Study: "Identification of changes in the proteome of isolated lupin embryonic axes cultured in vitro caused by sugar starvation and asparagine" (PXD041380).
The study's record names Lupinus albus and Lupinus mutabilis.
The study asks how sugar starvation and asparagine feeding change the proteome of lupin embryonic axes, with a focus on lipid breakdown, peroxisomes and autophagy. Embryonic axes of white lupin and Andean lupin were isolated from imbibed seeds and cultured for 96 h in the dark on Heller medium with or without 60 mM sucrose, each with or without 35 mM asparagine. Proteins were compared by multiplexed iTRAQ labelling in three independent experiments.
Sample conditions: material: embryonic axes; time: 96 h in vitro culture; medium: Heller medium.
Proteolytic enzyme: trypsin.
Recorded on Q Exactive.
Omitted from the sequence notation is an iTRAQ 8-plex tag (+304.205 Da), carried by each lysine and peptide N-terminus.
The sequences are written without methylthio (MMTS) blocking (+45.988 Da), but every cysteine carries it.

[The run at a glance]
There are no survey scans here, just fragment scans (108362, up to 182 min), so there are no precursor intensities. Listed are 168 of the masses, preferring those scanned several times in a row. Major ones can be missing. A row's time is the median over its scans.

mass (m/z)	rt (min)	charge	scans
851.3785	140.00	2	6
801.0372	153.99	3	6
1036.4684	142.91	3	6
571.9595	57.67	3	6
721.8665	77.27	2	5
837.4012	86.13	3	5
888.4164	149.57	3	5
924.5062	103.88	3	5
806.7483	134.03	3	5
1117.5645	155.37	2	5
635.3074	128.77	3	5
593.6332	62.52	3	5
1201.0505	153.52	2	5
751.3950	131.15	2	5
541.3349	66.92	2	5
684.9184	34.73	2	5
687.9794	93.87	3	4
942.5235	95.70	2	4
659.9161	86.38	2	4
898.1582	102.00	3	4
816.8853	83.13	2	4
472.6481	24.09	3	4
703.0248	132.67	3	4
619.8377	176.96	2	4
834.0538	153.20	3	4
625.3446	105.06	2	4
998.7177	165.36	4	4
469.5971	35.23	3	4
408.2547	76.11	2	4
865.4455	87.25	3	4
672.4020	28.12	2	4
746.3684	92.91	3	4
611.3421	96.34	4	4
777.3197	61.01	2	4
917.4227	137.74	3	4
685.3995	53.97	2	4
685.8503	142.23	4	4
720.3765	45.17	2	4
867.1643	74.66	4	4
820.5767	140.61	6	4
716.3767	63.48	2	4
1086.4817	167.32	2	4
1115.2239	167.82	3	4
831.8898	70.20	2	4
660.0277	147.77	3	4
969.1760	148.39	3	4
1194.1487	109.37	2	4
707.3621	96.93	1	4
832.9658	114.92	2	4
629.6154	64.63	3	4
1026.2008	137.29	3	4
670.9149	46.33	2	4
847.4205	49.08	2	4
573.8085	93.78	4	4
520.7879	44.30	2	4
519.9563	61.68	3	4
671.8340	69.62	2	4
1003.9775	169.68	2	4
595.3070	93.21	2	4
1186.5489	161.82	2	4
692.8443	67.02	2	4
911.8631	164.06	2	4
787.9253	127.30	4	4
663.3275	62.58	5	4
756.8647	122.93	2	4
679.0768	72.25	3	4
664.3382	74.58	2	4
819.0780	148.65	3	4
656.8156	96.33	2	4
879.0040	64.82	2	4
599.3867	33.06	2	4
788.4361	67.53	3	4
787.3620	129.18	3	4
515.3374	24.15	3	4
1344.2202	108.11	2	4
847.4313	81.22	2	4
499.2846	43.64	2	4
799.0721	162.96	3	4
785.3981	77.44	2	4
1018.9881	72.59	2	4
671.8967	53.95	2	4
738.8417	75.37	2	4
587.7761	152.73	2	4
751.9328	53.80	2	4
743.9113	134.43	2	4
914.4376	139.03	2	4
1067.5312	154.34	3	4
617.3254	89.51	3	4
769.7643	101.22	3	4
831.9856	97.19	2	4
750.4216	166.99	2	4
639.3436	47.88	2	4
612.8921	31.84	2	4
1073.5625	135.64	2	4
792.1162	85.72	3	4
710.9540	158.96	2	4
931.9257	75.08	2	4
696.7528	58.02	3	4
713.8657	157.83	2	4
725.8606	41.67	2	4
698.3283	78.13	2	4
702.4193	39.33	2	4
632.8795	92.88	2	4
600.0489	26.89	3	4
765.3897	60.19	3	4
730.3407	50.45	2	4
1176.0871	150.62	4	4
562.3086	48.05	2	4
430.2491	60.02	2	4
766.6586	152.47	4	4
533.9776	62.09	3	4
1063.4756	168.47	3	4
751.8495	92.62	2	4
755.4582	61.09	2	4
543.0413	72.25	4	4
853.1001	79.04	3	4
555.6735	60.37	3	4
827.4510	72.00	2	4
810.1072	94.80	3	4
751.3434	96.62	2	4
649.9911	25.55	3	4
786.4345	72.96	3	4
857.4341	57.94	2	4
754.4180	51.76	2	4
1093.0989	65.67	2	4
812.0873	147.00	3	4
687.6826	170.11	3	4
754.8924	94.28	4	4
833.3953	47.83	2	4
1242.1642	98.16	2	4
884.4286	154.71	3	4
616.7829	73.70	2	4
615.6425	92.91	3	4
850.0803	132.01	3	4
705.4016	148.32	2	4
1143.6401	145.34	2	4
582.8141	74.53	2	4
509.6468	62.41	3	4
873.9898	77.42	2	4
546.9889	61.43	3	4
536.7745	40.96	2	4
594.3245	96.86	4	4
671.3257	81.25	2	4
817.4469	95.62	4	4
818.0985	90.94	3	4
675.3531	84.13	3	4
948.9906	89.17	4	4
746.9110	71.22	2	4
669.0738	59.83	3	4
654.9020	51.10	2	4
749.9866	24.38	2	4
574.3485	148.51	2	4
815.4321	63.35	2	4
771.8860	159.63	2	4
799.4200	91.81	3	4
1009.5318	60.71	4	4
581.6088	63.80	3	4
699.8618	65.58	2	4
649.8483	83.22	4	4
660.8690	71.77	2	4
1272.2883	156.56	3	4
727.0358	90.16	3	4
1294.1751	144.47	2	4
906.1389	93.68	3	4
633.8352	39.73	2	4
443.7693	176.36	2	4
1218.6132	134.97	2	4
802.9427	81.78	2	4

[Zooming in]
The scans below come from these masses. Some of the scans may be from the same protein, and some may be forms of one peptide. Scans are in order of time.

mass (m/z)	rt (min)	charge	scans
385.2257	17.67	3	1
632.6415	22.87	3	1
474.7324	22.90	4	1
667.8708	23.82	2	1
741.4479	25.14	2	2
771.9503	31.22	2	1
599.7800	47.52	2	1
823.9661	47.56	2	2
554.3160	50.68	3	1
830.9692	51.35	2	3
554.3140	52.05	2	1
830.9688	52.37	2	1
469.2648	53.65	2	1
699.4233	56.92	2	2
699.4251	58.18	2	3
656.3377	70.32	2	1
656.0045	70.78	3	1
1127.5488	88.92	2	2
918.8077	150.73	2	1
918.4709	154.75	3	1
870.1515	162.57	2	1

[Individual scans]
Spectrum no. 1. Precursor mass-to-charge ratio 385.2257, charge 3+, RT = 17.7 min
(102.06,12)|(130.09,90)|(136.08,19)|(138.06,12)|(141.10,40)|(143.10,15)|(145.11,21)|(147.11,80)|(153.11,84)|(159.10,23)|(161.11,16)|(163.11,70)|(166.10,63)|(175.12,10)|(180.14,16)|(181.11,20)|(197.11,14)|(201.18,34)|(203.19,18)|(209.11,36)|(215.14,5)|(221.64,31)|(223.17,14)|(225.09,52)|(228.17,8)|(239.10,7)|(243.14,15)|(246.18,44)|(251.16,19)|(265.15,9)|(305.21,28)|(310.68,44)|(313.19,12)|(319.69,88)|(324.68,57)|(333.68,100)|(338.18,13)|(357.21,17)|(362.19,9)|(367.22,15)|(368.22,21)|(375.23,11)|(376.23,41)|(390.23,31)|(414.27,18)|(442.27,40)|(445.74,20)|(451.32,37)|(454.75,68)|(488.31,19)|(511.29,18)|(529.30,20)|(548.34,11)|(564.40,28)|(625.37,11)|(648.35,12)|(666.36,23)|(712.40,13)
Annotation:
y1 175.12
y4 488.31
y5 625.37
y5++ 313.19
y6 712.40
b1 442.27
b1++ 221.64
b2 529.30
b2++ 265.15
b3 666.36
b3++ 333.68
b2-H2O 511.29
b3-H2O 648.35
b3-H2O++ 324.68
a1 414.27
Possible peptides:
* HSHSLLR: 0.35
* HSHSILR: 0.35
I/L variants: identical fragment masses.

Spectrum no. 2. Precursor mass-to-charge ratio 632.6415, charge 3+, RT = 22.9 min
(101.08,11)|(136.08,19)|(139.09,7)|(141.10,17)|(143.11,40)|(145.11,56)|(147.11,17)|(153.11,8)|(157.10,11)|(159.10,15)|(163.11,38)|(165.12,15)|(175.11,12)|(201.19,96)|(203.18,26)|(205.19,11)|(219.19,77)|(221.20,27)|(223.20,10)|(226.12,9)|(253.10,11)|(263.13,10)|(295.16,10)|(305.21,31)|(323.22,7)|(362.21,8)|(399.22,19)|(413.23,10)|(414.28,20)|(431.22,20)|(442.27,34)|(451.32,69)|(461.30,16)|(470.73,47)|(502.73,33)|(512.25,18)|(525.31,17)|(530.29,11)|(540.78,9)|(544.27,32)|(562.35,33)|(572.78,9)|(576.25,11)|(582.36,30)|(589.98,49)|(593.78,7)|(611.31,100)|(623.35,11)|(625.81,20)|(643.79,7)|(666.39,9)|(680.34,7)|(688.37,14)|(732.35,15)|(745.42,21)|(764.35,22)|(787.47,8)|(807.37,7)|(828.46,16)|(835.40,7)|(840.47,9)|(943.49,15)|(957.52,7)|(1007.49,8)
Annotation:
y1 451.32
y2 582.36
y3 745.42
y5 1007.49
y6++ 572.78
b1 442.27
b2++ 295.16
b5++ 502.73
b6++ 576.25
y4-CH4SO 828.46
y5-CH4SO 943.49
y6-CH4SO++ 540.78
b2-CH4SO 525.31
b3-CH4SO 688.37
a1 414.28
precursor-CH4SO+++ 611.31
immonium Y 136.08
cleaved tag 305.21
Possible peptides:
* HM[+15.9949]YHDM[+15.9949]YMK: 0.99

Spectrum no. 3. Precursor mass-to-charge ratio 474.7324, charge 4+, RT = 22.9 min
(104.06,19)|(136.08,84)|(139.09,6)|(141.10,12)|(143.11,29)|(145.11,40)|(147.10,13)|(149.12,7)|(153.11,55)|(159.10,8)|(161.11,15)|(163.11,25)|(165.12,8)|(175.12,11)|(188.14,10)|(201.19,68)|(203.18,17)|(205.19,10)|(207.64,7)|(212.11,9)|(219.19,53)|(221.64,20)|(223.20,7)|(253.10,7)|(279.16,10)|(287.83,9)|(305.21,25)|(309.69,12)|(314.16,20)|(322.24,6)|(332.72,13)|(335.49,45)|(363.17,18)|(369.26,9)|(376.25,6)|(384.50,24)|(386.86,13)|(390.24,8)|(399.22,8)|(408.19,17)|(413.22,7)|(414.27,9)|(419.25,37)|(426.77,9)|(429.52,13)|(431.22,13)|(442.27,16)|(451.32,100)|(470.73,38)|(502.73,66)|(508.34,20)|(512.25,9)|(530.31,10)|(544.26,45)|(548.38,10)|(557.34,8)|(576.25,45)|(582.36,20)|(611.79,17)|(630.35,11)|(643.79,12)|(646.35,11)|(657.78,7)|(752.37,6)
Same neutral mass as scan 2, at another charge and at about the same time. Recurring here: that scan's b1, b5++, b6++, y1 and y2.
Annotation:
y1 451.32
y2 582.36
b1 442.27
b1++ 221.64
b3 752.37
b5++ 502.73
b5+++ 335.49
b6++ 576.25
b6+++ 384.50
b7++ 657.78
immonium Y 136.08
cleaved tag 305.21
Possible peptides:
* HM[+15.9949]YHDM[+15.9949]YMK: 0.99

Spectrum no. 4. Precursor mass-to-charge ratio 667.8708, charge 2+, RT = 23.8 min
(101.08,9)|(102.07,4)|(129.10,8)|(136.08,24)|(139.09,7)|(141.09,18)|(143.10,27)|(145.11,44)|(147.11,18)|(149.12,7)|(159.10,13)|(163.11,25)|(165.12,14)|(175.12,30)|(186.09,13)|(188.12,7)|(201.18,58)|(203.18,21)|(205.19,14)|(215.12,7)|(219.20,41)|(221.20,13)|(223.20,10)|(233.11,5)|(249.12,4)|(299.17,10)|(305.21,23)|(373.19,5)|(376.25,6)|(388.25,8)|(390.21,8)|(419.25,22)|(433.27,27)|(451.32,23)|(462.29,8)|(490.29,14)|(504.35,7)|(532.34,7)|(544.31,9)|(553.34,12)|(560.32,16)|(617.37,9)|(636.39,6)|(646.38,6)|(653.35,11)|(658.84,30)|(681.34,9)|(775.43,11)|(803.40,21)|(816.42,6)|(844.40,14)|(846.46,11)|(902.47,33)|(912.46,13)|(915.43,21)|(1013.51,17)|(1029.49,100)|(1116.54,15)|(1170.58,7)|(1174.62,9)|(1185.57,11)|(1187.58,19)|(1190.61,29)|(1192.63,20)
Annotation:
y1 175.12
y3 390.21
y5 560.32
y7 803.40
y8 902.47
b1 433.27
b2 532.34
b3 646.38
b4 775.43
b5 846.46
y3-NH3 373.19
a2 504.35
cleaved tag 305.21
Possible peptides:
* QVNEAVQSR: 0.99

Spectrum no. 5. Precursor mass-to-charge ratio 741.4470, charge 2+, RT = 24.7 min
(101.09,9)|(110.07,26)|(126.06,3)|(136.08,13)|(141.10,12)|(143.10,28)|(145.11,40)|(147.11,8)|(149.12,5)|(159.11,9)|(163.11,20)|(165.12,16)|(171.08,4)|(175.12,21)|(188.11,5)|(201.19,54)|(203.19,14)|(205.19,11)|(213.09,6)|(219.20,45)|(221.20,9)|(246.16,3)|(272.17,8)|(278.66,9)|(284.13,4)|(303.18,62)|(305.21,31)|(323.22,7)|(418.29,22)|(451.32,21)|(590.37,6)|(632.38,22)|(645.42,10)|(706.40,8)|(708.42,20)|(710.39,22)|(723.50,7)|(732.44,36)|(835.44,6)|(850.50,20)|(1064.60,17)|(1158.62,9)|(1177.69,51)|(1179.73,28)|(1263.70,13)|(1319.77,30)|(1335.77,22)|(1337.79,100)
Annotation:
y1 175.12
y2 246.16
y3 303.18
y5 850.50
y7 1064.60
b3 632.38
b5 1179.73
b5++ 590.37
precursor-H2O++ 732.44
cleaved tag 305.21
Possible peptides:
* IVDKDGAR: 0.95

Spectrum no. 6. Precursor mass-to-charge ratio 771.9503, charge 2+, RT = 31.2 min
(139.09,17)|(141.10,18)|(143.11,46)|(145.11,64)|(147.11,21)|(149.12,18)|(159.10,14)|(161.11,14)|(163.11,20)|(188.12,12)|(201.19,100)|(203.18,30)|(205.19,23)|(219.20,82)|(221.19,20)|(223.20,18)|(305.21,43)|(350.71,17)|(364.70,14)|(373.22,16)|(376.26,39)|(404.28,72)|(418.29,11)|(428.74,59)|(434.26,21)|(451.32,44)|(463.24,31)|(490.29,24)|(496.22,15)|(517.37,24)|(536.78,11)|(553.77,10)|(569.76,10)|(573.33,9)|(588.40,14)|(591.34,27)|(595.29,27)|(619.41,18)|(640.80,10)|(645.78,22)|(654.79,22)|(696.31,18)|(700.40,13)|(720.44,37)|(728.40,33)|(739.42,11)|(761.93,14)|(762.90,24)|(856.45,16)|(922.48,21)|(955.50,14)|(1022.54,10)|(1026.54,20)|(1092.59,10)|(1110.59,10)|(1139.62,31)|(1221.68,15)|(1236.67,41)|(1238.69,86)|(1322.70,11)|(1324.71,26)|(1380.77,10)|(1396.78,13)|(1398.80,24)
Annotation:
y1 451.32
y4 739.42
y6 955.50
y7 1026.54
y8 1139.62
b1 404.28
b2 517.37
b3 588.40
b8 1092.59
cleaved tag 305.21
Possible peptides:
* VIASESNSK: 0.90

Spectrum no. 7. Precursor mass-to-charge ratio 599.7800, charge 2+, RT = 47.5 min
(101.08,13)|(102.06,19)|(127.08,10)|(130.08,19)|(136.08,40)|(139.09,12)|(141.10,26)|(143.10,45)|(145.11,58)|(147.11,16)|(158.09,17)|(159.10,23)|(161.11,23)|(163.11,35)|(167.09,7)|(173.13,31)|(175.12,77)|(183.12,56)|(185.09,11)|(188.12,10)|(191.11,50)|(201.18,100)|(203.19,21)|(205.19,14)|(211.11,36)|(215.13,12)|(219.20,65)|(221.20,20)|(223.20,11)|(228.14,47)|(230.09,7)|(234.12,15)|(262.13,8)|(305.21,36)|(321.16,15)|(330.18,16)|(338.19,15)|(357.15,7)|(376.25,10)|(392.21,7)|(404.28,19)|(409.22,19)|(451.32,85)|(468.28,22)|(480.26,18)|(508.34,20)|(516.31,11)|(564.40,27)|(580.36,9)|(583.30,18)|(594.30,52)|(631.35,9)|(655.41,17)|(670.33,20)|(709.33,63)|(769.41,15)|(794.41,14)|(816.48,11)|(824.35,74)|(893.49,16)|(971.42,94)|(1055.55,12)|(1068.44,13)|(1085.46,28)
Annotation: none
Possible peptides: no confident match

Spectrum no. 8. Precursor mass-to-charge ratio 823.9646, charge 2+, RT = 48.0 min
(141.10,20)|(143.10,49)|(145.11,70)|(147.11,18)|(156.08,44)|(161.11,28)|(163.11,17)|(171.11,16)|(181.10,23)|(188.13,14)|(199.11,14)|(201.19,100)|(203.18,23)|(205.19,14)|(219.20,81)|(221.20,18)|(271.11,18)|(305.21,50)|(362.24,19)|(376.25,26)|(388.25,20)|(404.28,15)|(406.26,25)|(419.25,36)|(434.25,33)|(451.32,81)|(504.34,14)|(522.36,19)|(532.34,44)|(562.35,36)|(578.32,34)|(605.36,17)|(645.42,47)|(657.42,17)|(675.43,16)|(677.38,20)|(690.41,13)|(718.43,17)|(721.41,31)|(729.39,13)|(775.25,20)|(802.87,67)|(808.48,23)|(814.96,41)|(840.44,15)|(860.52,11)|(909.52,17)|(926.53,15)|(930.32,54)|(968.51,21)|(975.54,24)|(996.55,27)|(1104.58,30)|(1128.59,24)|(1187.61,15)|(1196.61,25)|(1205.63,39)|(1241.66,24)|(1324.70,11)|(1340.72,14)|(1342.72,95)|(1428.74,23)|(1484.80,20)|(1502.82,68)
Annotation:
y1 451.32
y2 522.36
y5 926.53
y7 1128.59
b1 406.26
b4 721.41
b8 1196.61
precursor-H2O++ 814.96
cleaved tag 305.21
Possible peptides:
* TLSDQFEAK: 0.90
Likely interfering peptide: NLISQDETPTASTTQQK (3+, m/z 824.11): b2 532.34, b3 645.42, y4 808.48, b5 860.52, b6 975.54, b7 1104.58, b8 1205.63

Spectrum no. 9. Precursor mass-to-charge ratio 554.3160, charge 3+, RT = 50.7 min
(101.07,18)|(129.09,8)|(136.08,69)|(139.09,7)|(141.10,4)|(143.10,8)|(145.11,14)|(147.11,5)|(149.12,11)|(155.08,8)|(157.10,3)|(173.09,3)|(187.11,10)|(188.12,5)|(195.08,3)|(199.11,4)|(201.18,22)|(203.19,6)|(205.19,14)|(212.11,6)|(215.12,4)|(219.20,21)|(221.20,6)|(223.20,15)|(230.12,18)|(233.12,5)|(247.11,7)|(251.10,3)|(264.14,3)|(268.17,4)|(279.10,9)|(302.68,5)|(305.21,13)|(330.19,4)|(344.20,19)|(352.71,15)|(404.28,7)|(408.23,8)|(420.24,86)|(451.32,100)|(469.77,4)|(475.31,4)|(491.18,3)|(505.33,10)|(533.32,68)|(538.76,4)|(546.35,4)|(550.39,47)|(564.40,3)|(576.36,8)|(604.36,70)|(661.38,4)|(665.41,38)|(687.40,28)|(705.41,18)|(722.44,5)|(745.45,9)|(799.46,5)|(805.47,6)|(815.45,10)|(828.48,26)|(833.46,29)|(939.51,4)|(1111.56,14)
Annotation:
y1 451.32
y2 550.39
y3 665.41
y4 828.48
b1 420.24
b2 533.32
b3 604.36
b4 705.41
b5 833.46
b7 1111.56
y5-NH3 939.51
y5-H2O++ 469.77
b4-H2O 687.40
b5-H2O 815.45
a2 505.33
a3 576.36
a5 805.47
internal YD 279.10
cleaved tag 305.21
Possible peptides:
* DLATQYDVK: 0.99

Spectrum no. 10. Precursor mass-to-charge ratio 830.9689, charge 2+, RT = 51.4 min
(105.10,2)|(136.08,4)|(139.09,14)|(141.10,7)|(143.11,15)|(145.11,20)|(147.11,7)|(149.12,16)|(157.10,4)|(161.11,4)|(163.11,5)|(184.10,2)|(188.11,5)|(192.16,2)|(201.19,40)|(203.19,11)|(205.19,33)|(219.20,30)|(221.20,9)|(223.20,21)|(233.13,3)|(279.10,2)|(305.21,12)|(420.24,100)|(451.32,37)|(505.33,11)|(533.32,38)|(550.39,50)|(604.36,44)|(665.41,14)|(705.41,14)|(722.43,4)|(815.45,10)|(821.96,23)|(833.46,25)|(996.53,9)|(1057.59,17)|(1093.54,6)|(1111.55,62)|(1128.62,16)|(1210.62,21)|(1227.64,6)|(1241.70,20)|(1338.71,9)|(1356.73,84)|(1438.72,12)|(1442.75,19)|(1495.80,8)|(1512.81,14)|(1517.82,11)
Same neutral mass as scan 9, at another charge. Recurring here: scan 9's b2, b3, b4, b5, b7, y1, y2 and y3.
Annotation:
y1 451.32
y2 550.39
y3 665.41
y6 1057.59
y7 1128.62
y8 1241.70
b1 420.24
b2 533.32
b3 604.36
b4 705.41
b5 833.46
b6 996.53
b7 1111.55
b8 1210.62
b5-H2O 815.45
b7-H2O 1093.54
a2 505.33
precursor-H2O++ 821.96
cleaved tag 305.21
Possible peptides:
* DLATQYDVK: 0.99

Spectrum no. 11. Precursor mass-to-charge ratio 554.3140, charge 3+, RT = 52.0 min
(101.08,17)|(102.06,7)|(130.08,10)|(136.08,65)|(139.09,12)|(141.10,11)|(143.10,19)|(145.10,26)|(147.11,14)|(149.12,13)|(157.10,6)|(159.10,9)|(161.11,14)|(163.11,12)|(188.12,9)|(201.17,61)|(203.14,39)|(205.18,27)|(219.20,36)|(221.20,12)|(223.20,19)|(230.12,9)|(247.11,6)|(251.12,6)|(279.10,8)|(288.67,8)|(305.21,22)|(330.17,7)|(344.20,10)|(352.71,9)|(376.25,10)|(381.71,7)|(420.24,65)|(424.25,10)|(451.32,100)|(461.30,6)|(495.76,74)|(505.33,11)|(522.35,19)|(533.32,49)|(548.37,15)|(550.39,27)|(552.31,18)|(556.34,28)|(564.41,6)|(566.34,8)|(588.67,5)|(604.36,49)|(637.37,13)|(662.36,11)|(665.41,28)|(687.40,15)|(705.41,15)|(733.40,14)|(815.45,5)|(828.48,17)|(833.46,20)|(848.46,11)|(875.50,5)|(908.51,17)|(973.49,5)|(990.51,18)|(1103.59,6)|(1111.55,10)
The same neutral mass as scan 10, in a different charge state. The peaks in common include scan 10's b2, b3, b4, b5, b7, y1, y2 and y3.
Annotation:
y1 451.32
y2 550.39
y3 665.41
y4 828.48
b1 420.24
b2 533.32
b3 604.36
b4 705.41
b5 833.46
b7 1111.55
b4-H2O 687.40
b5-H2O 815.45
a2 505.33
cleaved tag 305.21
Possible peptides:
* DLATQYDVK: 0.99

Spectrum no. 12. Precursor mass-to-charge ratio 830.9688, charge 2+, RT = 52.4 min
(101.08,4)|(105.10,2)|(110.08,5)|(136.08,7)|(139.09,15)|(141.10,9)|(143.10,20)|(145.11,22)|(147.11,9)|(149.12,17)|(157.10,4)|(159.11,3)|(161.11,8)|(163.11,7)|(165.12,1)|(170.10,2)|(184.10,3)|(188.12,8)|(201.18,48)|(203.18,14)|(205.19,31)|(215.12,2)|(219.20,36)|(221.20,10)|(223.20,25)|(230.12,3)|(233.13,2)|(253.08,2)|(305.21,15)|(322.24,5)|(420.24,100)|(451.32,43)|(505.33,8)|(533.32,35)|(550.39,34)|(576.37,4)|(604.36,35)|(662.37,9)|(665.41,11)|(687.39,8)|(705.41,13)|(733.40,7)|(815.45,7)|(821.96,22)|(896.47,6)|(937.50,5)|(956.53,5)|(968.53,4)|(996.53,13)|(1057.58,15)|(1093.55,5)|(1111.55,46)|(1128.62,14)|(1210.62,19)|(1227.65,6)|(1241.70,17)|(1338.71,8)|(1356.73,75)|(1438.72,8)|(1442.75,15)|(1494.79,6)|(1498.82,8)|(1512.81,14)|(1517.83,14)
Same precursor as scan 10. Recurring here: scan 10's b7, b8, y1, y2, y3, y6, y7 and y8.
Annotation:
y1 451.32
y2 550.39
y3 665.41
y5 956.53
y6 1057.58
y7 1128.62
y8 1241.70
b1 420.24
b2 533.32
b3 604.36
b4 705.41
b6 996.53
b7 1111.55
b8 1210.62
b4-H2O 687.39
b5-H2O 815.45
b7-H2O 1093.55
a2 505.33
a3 576.37
a6 968.53
precursor-H2O++ 821.96
cleaved tag 305.21
Possible peptides:
* DLATQYDVK: 0.99

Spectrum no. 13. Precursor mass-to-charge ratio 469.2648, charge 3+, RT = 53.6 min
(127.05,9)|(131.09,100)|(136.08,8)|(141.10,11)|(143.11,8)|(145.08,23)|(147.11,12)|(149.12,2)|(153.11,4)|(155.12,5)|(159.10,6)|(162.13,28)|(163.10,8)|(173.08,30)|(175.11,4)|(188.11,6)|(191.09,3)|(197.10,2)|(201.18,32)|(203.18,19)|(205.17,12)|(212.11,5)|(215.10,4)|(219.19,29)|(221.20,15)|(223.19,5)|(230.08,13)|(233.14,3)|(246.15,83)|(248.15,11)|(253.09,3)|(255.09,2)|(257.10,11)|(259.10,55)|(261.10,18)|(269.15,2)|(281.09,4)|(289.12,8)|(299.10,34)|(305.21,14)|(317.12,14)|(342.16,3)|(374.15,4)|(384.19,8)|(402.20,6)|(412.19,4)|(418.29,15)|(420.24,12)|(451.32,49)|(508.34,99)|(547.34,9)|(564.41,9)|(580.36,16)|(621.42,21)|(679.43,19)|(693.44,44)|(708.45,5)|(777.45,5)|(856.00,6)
Annotation: none
Possible peptides: unassigned

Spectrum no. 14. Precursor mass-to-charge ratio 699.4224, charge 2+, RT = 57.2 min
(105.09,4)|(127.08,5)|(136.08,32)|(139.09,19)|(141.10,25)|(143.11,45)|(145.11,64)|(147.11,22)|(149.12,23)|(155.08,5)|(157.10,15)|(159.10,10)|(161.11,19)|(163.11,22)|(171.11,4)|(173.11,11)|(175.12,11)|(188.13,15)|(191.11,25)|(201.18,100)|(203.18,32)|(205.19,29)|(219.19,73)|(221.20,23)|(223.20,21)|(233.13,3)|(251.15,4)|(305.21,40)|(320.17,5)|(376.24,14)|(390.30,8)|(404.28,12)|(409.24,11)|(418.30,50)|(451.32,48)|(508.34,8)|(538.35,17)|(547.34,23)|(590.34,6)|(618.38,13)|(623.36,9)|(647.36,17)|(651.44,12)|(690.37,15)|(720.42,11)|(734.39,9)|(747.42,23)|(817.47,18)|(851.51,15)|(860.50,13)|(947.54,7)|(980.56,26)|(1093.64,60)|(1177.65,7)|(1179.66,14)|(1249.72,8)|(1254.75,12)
Annotation:
y1 451.32
y2 538.35
y3 651.44
y5 851.51
y6 980.56
b1 418.30
b2 547.34
b3 618.38
b4 747.42
b5 860.50
b6 947.54
a1 390.30
cleaved tag 305.21
Possible peptides:
* IEAELSK: 0.90

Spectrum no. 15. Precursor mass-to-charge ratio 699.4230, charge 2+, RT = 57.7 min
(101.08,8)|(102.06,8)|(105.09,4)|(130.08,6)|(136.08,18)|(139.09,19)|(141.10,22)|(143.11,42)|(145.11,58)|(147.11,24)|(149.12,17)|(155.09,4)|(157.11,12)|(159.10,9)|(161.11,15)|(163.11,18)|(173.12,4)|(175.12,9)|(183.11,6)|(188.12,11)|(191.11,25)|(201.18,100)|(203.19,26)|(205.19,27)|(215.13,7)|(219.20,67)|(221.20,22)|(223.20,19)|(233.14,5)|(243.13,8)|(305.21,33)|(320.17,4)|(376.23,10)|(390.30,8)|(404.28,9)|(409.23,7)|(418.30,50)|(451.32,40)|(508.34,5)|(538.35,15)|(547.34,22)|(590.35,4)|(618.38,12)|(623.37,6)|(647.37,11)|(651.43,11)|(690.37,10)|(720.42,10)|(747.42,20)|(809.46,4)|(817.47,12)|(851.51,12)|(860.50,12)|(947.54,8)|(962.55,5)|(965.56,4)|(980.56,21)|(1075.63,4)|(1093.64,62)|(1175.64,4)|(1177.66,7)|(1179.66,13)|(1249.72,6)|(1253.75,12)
The same precursor as scan 14. Recurring here: that scan's b4, b5, b6, y1, y2, y3, y5 and y6.
Annotation:
y1 451.32
y2 538.35
y3 651.43
y5 851.51
y6 980.56
b1 418.30
b2 547.34
b3 618.38
b4 747.42
b5 860.50
b6 947.54
y6-H2O 962.55
a1 390.30
immonium E 102.06
cleaved tag 305.21
Possible peptides:
* IEAELSK: 0.99

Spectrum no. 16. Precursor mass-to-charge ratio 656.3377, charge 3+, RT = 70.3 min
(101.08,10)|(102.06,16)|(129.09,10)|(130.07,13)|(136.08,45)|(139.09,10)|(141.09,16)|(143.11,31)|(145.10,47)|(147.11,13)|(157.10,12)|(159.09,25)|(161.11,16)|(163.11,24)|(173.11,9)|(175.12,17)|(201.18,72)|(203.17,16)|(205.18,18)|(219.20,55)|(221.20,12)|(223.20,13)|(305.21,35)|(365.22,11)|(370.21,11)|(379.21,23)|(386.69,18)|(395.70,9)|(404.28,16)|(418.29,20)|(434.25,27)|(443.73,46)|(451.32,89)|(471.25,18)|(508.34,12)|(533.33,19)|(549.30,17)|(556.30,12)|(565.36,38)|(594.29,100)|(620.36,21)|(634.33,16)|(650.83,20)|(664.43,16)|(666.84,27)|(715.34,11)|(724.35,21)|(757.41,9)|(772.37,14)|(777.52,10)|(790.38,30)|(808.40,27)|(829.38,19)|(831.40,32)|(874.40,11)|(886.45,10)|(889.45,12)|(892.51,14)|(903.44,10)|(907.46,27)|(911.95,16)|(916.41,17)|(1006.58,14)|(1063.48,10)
Annotation:
y1 175.12
y11++ 666.84
y12++ 724.35
b1 404.28
b3 634.33
y12-H2O++ 715.34
cleaved tag 305.21
Possible peptides:
* VDDSLRDEIMANQR with an M+1 precursor: 0.25

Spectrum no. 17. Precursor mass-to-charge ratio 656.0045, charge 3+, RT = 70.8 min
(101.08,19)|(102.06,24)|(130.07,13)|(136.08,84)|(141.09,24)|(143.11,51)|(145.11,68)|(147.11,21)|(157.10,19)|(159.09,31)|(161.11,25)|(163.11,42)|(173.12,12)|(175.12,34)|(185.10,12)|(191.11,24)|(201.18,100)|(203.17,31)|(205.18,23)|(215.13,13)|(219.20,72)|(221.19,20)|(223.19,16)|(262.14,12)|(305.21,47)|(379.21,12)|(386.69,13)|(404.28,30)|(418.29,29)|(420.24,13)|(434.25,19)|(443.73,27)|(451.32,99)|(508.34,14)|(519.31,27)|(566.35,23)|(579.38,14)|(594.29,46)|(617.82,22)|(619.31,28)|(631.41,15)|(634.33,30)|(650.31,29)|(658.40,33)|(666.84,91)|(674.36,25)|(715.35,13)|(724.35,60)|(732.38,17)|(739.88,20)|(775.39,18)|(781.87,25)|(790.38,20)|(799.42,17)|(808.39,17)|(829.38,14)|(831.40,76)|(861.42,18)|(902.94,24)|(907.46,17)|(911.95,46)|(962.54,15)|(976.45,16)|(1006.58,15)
Annotation:
y1 175.12
y6 732.38
y7 861.42
y8 976.45
y11++ 666.84
y12++ 724.35
y13++ 781.87
b1 404.28
b2 519.31
b3 634.33
b8++ 617.82
b9++ 674.36
b10++ 739.88
b11++ 775.39
y6-NH3 715.35
cleaved tag 305.21
Possible peptides:
* VDDSLRDEIMANQR: 0.99

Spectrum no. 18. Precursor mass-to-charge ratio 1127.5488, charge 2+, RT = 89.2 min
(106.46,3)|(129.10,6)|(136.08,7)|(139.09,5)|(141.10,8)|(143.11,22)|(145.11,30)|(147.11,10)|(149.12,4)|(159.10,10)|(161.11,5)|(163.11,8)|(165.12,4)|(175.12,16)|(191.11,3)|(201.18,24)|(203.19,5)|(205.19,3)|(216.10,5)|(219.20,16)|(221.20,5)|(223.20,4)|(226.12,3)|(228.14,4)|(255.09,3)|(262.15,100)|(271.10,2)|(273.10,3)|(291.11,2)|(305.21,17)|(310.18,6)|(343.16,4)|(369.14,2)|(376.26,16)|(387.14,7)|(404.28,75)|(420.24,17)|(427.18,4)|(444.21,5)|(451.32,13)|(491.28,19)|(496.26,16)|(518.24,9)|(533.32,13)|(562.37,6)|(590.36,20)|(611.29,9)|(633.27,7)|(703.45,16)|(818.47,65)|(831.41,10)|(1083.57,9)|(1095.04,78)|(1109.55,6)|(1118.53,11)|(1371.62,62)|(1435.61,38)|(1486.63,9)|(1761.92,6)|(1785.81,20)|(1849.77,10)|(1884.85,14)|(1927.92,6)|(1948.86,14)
Annotation:
y1 175.12
y2 262.15
y13 1435.61
y16 1849.77
b1 404.28
b2 590.36
b3 703.45
b4 818.47
y13-CH4SO 1371.62
y14-CH4SO 1486.63
y16-CH4SO 1785.81
a2 562.37
precursor-CH4SO++ 1095.04
precursor-NH3++ 1118.53
internal NEIS 444.21
cleaved tag 305.21
Possible peptides:
* VWLDPNEGNEISM[+15.9949]AN[+0.9840]SR with an M+1 precursor: 0.45

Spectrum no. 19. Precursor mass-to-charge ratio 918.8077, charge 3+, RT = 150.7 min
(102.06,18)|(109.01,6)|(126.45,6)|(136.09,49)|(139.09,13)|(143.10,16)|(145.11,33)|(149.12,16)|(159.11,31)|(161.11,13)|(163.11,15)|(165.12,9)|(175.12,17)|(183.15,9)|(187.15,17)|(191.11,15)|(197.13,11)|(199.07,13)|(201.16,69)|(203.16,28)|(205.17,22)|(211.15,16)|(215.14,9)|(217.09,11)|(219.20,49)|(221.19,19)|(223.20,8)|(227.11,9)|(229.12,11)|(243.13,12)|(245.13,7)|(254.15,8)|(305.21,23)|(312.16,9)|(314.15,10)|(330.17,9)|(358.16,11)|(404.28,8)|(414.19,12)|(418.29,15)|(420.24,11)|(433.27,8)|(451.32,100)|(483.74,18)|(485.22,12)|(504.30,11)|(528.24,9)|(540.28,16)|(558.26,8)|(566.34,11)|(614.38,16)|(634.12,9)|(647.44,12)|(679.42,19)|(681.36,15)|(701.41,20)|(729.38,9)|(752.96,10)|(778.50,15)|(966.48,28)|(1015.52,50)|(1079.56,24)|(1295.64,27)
Annotation:
y1 451.32
y2 614.38
y3 701.41
b1 433.27
b2 504.30
b6 966.48
b7 1079.56
b9 1295.64
cleaved tag 305.21
Possible peptides:
* QAFDEAISELDTLGEESYK with an M+1 precursor: 0.85

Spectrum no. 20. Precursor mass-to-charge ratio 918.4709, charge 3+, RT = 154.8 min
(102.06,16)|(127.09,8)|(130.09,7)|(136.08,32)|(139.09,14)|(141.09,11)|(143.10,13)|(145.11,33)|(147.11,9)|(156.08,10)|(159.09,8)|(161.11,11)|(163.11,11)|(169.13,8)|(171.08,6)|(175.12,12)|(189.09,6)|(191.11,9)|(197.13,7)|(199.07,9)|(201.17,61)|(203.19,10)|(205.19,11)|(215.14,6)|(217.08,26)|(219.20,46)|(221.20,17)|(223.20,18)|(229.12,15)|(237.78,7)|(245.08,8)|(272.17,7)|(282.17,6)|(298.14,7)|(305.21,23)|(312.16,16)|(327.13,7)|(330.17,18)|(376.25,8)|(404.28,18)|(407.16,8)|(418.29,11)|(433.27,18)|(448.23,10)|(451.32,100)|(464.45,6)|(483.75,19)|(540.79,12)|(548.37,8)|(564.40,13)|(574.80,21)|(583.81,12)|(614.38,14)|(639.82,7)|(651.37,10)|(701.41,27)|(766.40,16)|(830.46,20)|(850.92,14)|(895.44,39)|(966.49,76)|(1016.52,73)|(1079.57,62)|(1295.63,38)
Annotation:
y1 451.32
y2 614.38
y3 701.41
y4 830.46
y6 1016.52
b1 433.27
b3 651.37
b4 766.40
b5 895.44
b6 966.49
b7 1079.57
b9 1295.63
immonium Y 136.08
cleaved tag 305.21
Possible peptides:
* QAFDEAISELDTLGEESYK: 0.99

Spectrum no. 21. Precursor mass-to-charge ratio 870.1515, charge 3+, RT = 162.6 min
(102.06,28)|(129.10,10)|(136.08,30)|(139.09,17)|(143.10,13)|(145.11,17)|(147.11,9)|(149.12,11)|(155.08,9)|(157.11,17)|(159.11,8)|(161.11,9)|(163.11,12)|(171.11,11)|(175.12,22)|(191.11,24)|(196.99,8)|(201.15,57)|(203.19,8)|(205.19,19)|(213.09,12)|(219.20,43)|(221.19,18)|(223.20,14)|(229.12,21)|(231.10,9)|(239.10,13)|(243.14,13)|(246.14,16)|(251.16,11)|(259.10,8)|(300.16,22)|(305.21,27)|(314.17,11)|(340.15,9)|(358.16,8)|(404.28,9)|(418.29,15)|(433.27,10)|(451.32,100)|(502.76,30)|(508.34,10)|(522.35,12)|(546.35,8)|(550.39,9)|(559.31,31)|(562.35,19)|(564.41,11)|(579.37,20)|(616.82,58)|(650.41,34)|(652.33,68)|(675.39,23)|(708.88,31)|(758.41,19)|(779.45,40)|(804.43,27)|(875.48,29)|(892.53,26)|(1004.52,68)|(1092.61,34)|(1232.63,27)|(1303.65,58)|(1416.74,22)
Annotation:
y1 451.32
b1 433.27
b2 546.35
b3 675.39
b4 804.43
b5 875.48
b6 1004.52
b8 1232.63
b9 1303.65
b10 1416.74
y2-H2O 562.35
cleaved tag 305.21
Possible peptides:
* QLEEAEIDAIVAEIEAEK: 0.90

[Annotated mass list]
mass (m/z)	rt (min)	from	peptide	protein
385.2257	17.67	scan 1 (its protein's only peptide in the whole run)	HSHSLLR (only a guess)	Putative ribonuclease H-like domain-containing protein (A0A6A4Q9W2), if the peptide is right (rests on one peptide)
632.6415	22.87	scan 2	HM[+15.9949]YHDM[+15.9949]YMK	Ribosomal protein L19 (A0A6A4QSJ3)
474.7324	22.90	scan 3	HM[+15.9949]YHDM[+15.9949]YMK	Ribosomal protein L19 (A0A6A4QSJ3)
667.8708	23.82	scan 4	QVNEAVQSR	ATP-dependent Clp protease proteolytic subunit (A0A6A5PPE3)
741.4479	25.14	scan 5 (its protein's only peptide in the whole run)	IVDKDGAR	Proteasome subunit beta (A0A6A4QH57) (rests on one peptide)
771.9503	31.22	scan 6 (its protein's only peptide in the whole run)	VIASESNSK	Uncharacterized protein (A0AAV1YG93) (rests on one peptide)
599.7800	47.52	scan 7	unknown	-
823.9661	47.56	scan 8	TLSDQFEAK	Ribosomal protein L19 (A0A6A4QSJ3)
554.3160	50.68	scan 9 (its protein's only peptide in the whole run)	DLATQYDVK	Protein disulfide-isomerase (A0A6A5M8V8) (rests on one peptide)
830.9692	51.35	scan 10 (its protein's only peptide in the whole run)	DLATQYDVK	Protein disulfide-isomerase (A0A6A5M8V8) (rests on one peptide)
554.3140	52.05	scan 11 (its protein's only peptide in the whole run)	DLATQYDVK	Protein disulfide-isomerase (A0A6A5M8V8) (rests on one peptide)
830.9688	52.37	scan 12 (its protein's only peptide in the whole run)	DLATQYDVK	Protein disulfide-isomerase (A0A6A5M8V8) (rests on one peptide)
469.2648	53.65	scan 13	unknown	-
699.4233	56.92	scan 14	IEAELSK	Putative 14-3-3 protein (A0A6A5LSW0)
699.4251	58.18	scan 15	IEAELSK	Putative 14-3-3 protein (A0A6A5LSW0)
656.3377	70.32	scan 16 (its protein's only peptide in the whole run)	VDDSLRDEIMANQR with an M+1 precursor (only a guess)	UDP-glucose:glycoprotein glucosyltransferase (A0AAV1WKI0), if the peptide is right (rests on one peptide)
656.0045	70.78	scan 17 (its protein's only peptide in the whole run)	VDDSLRDEIMANQR	UDP-glucose:glycoprotein glucosyltransferase (A0AAV1WKI0) (rests on one peptide)
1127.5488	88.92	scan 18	VWLDPNEGNEISM[+15.9949]AN[+0.9840]SR with an M+1 precursor (only a guess)	Ribosomal protein L19 (A0A6A4QSJ3), if the peptide is right
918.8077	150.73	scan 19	QAFDEAISELDTLGEESYK with an M+1 precursor	Putative 14-3-3 protein (A0A6A5LSW0)
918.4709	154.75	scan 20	QAFDEAISELDTLGEESYK	Putative 14-3-3 protein (A0A6A5LSW0)
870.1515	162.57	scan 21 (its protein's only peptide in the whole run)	QLEEAEIDAIVAEIEAEK	Proteasome subunit alpha type (A0A6A4QK76) (rests on one peptide)

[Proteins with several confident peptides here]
- Scans 2, 3 and 8: 2 peptides of Ribosomal protein L19 (Lalb_Chr04g0259861, A0A6A4QSJ3, Lupinus albus). These scans cover residues 118-126 and 154-162 of its 212 residues. Scan 18 may belong here too.
- Scans 14, 15, 19 and 20: 2 peptides of Putative 14-3-3 protein (Lalb_Chr17g0335741, A0A6A5LSW0, Lupinus albus). These scans cover residues 95-101 and 203-221 of its 262 residues.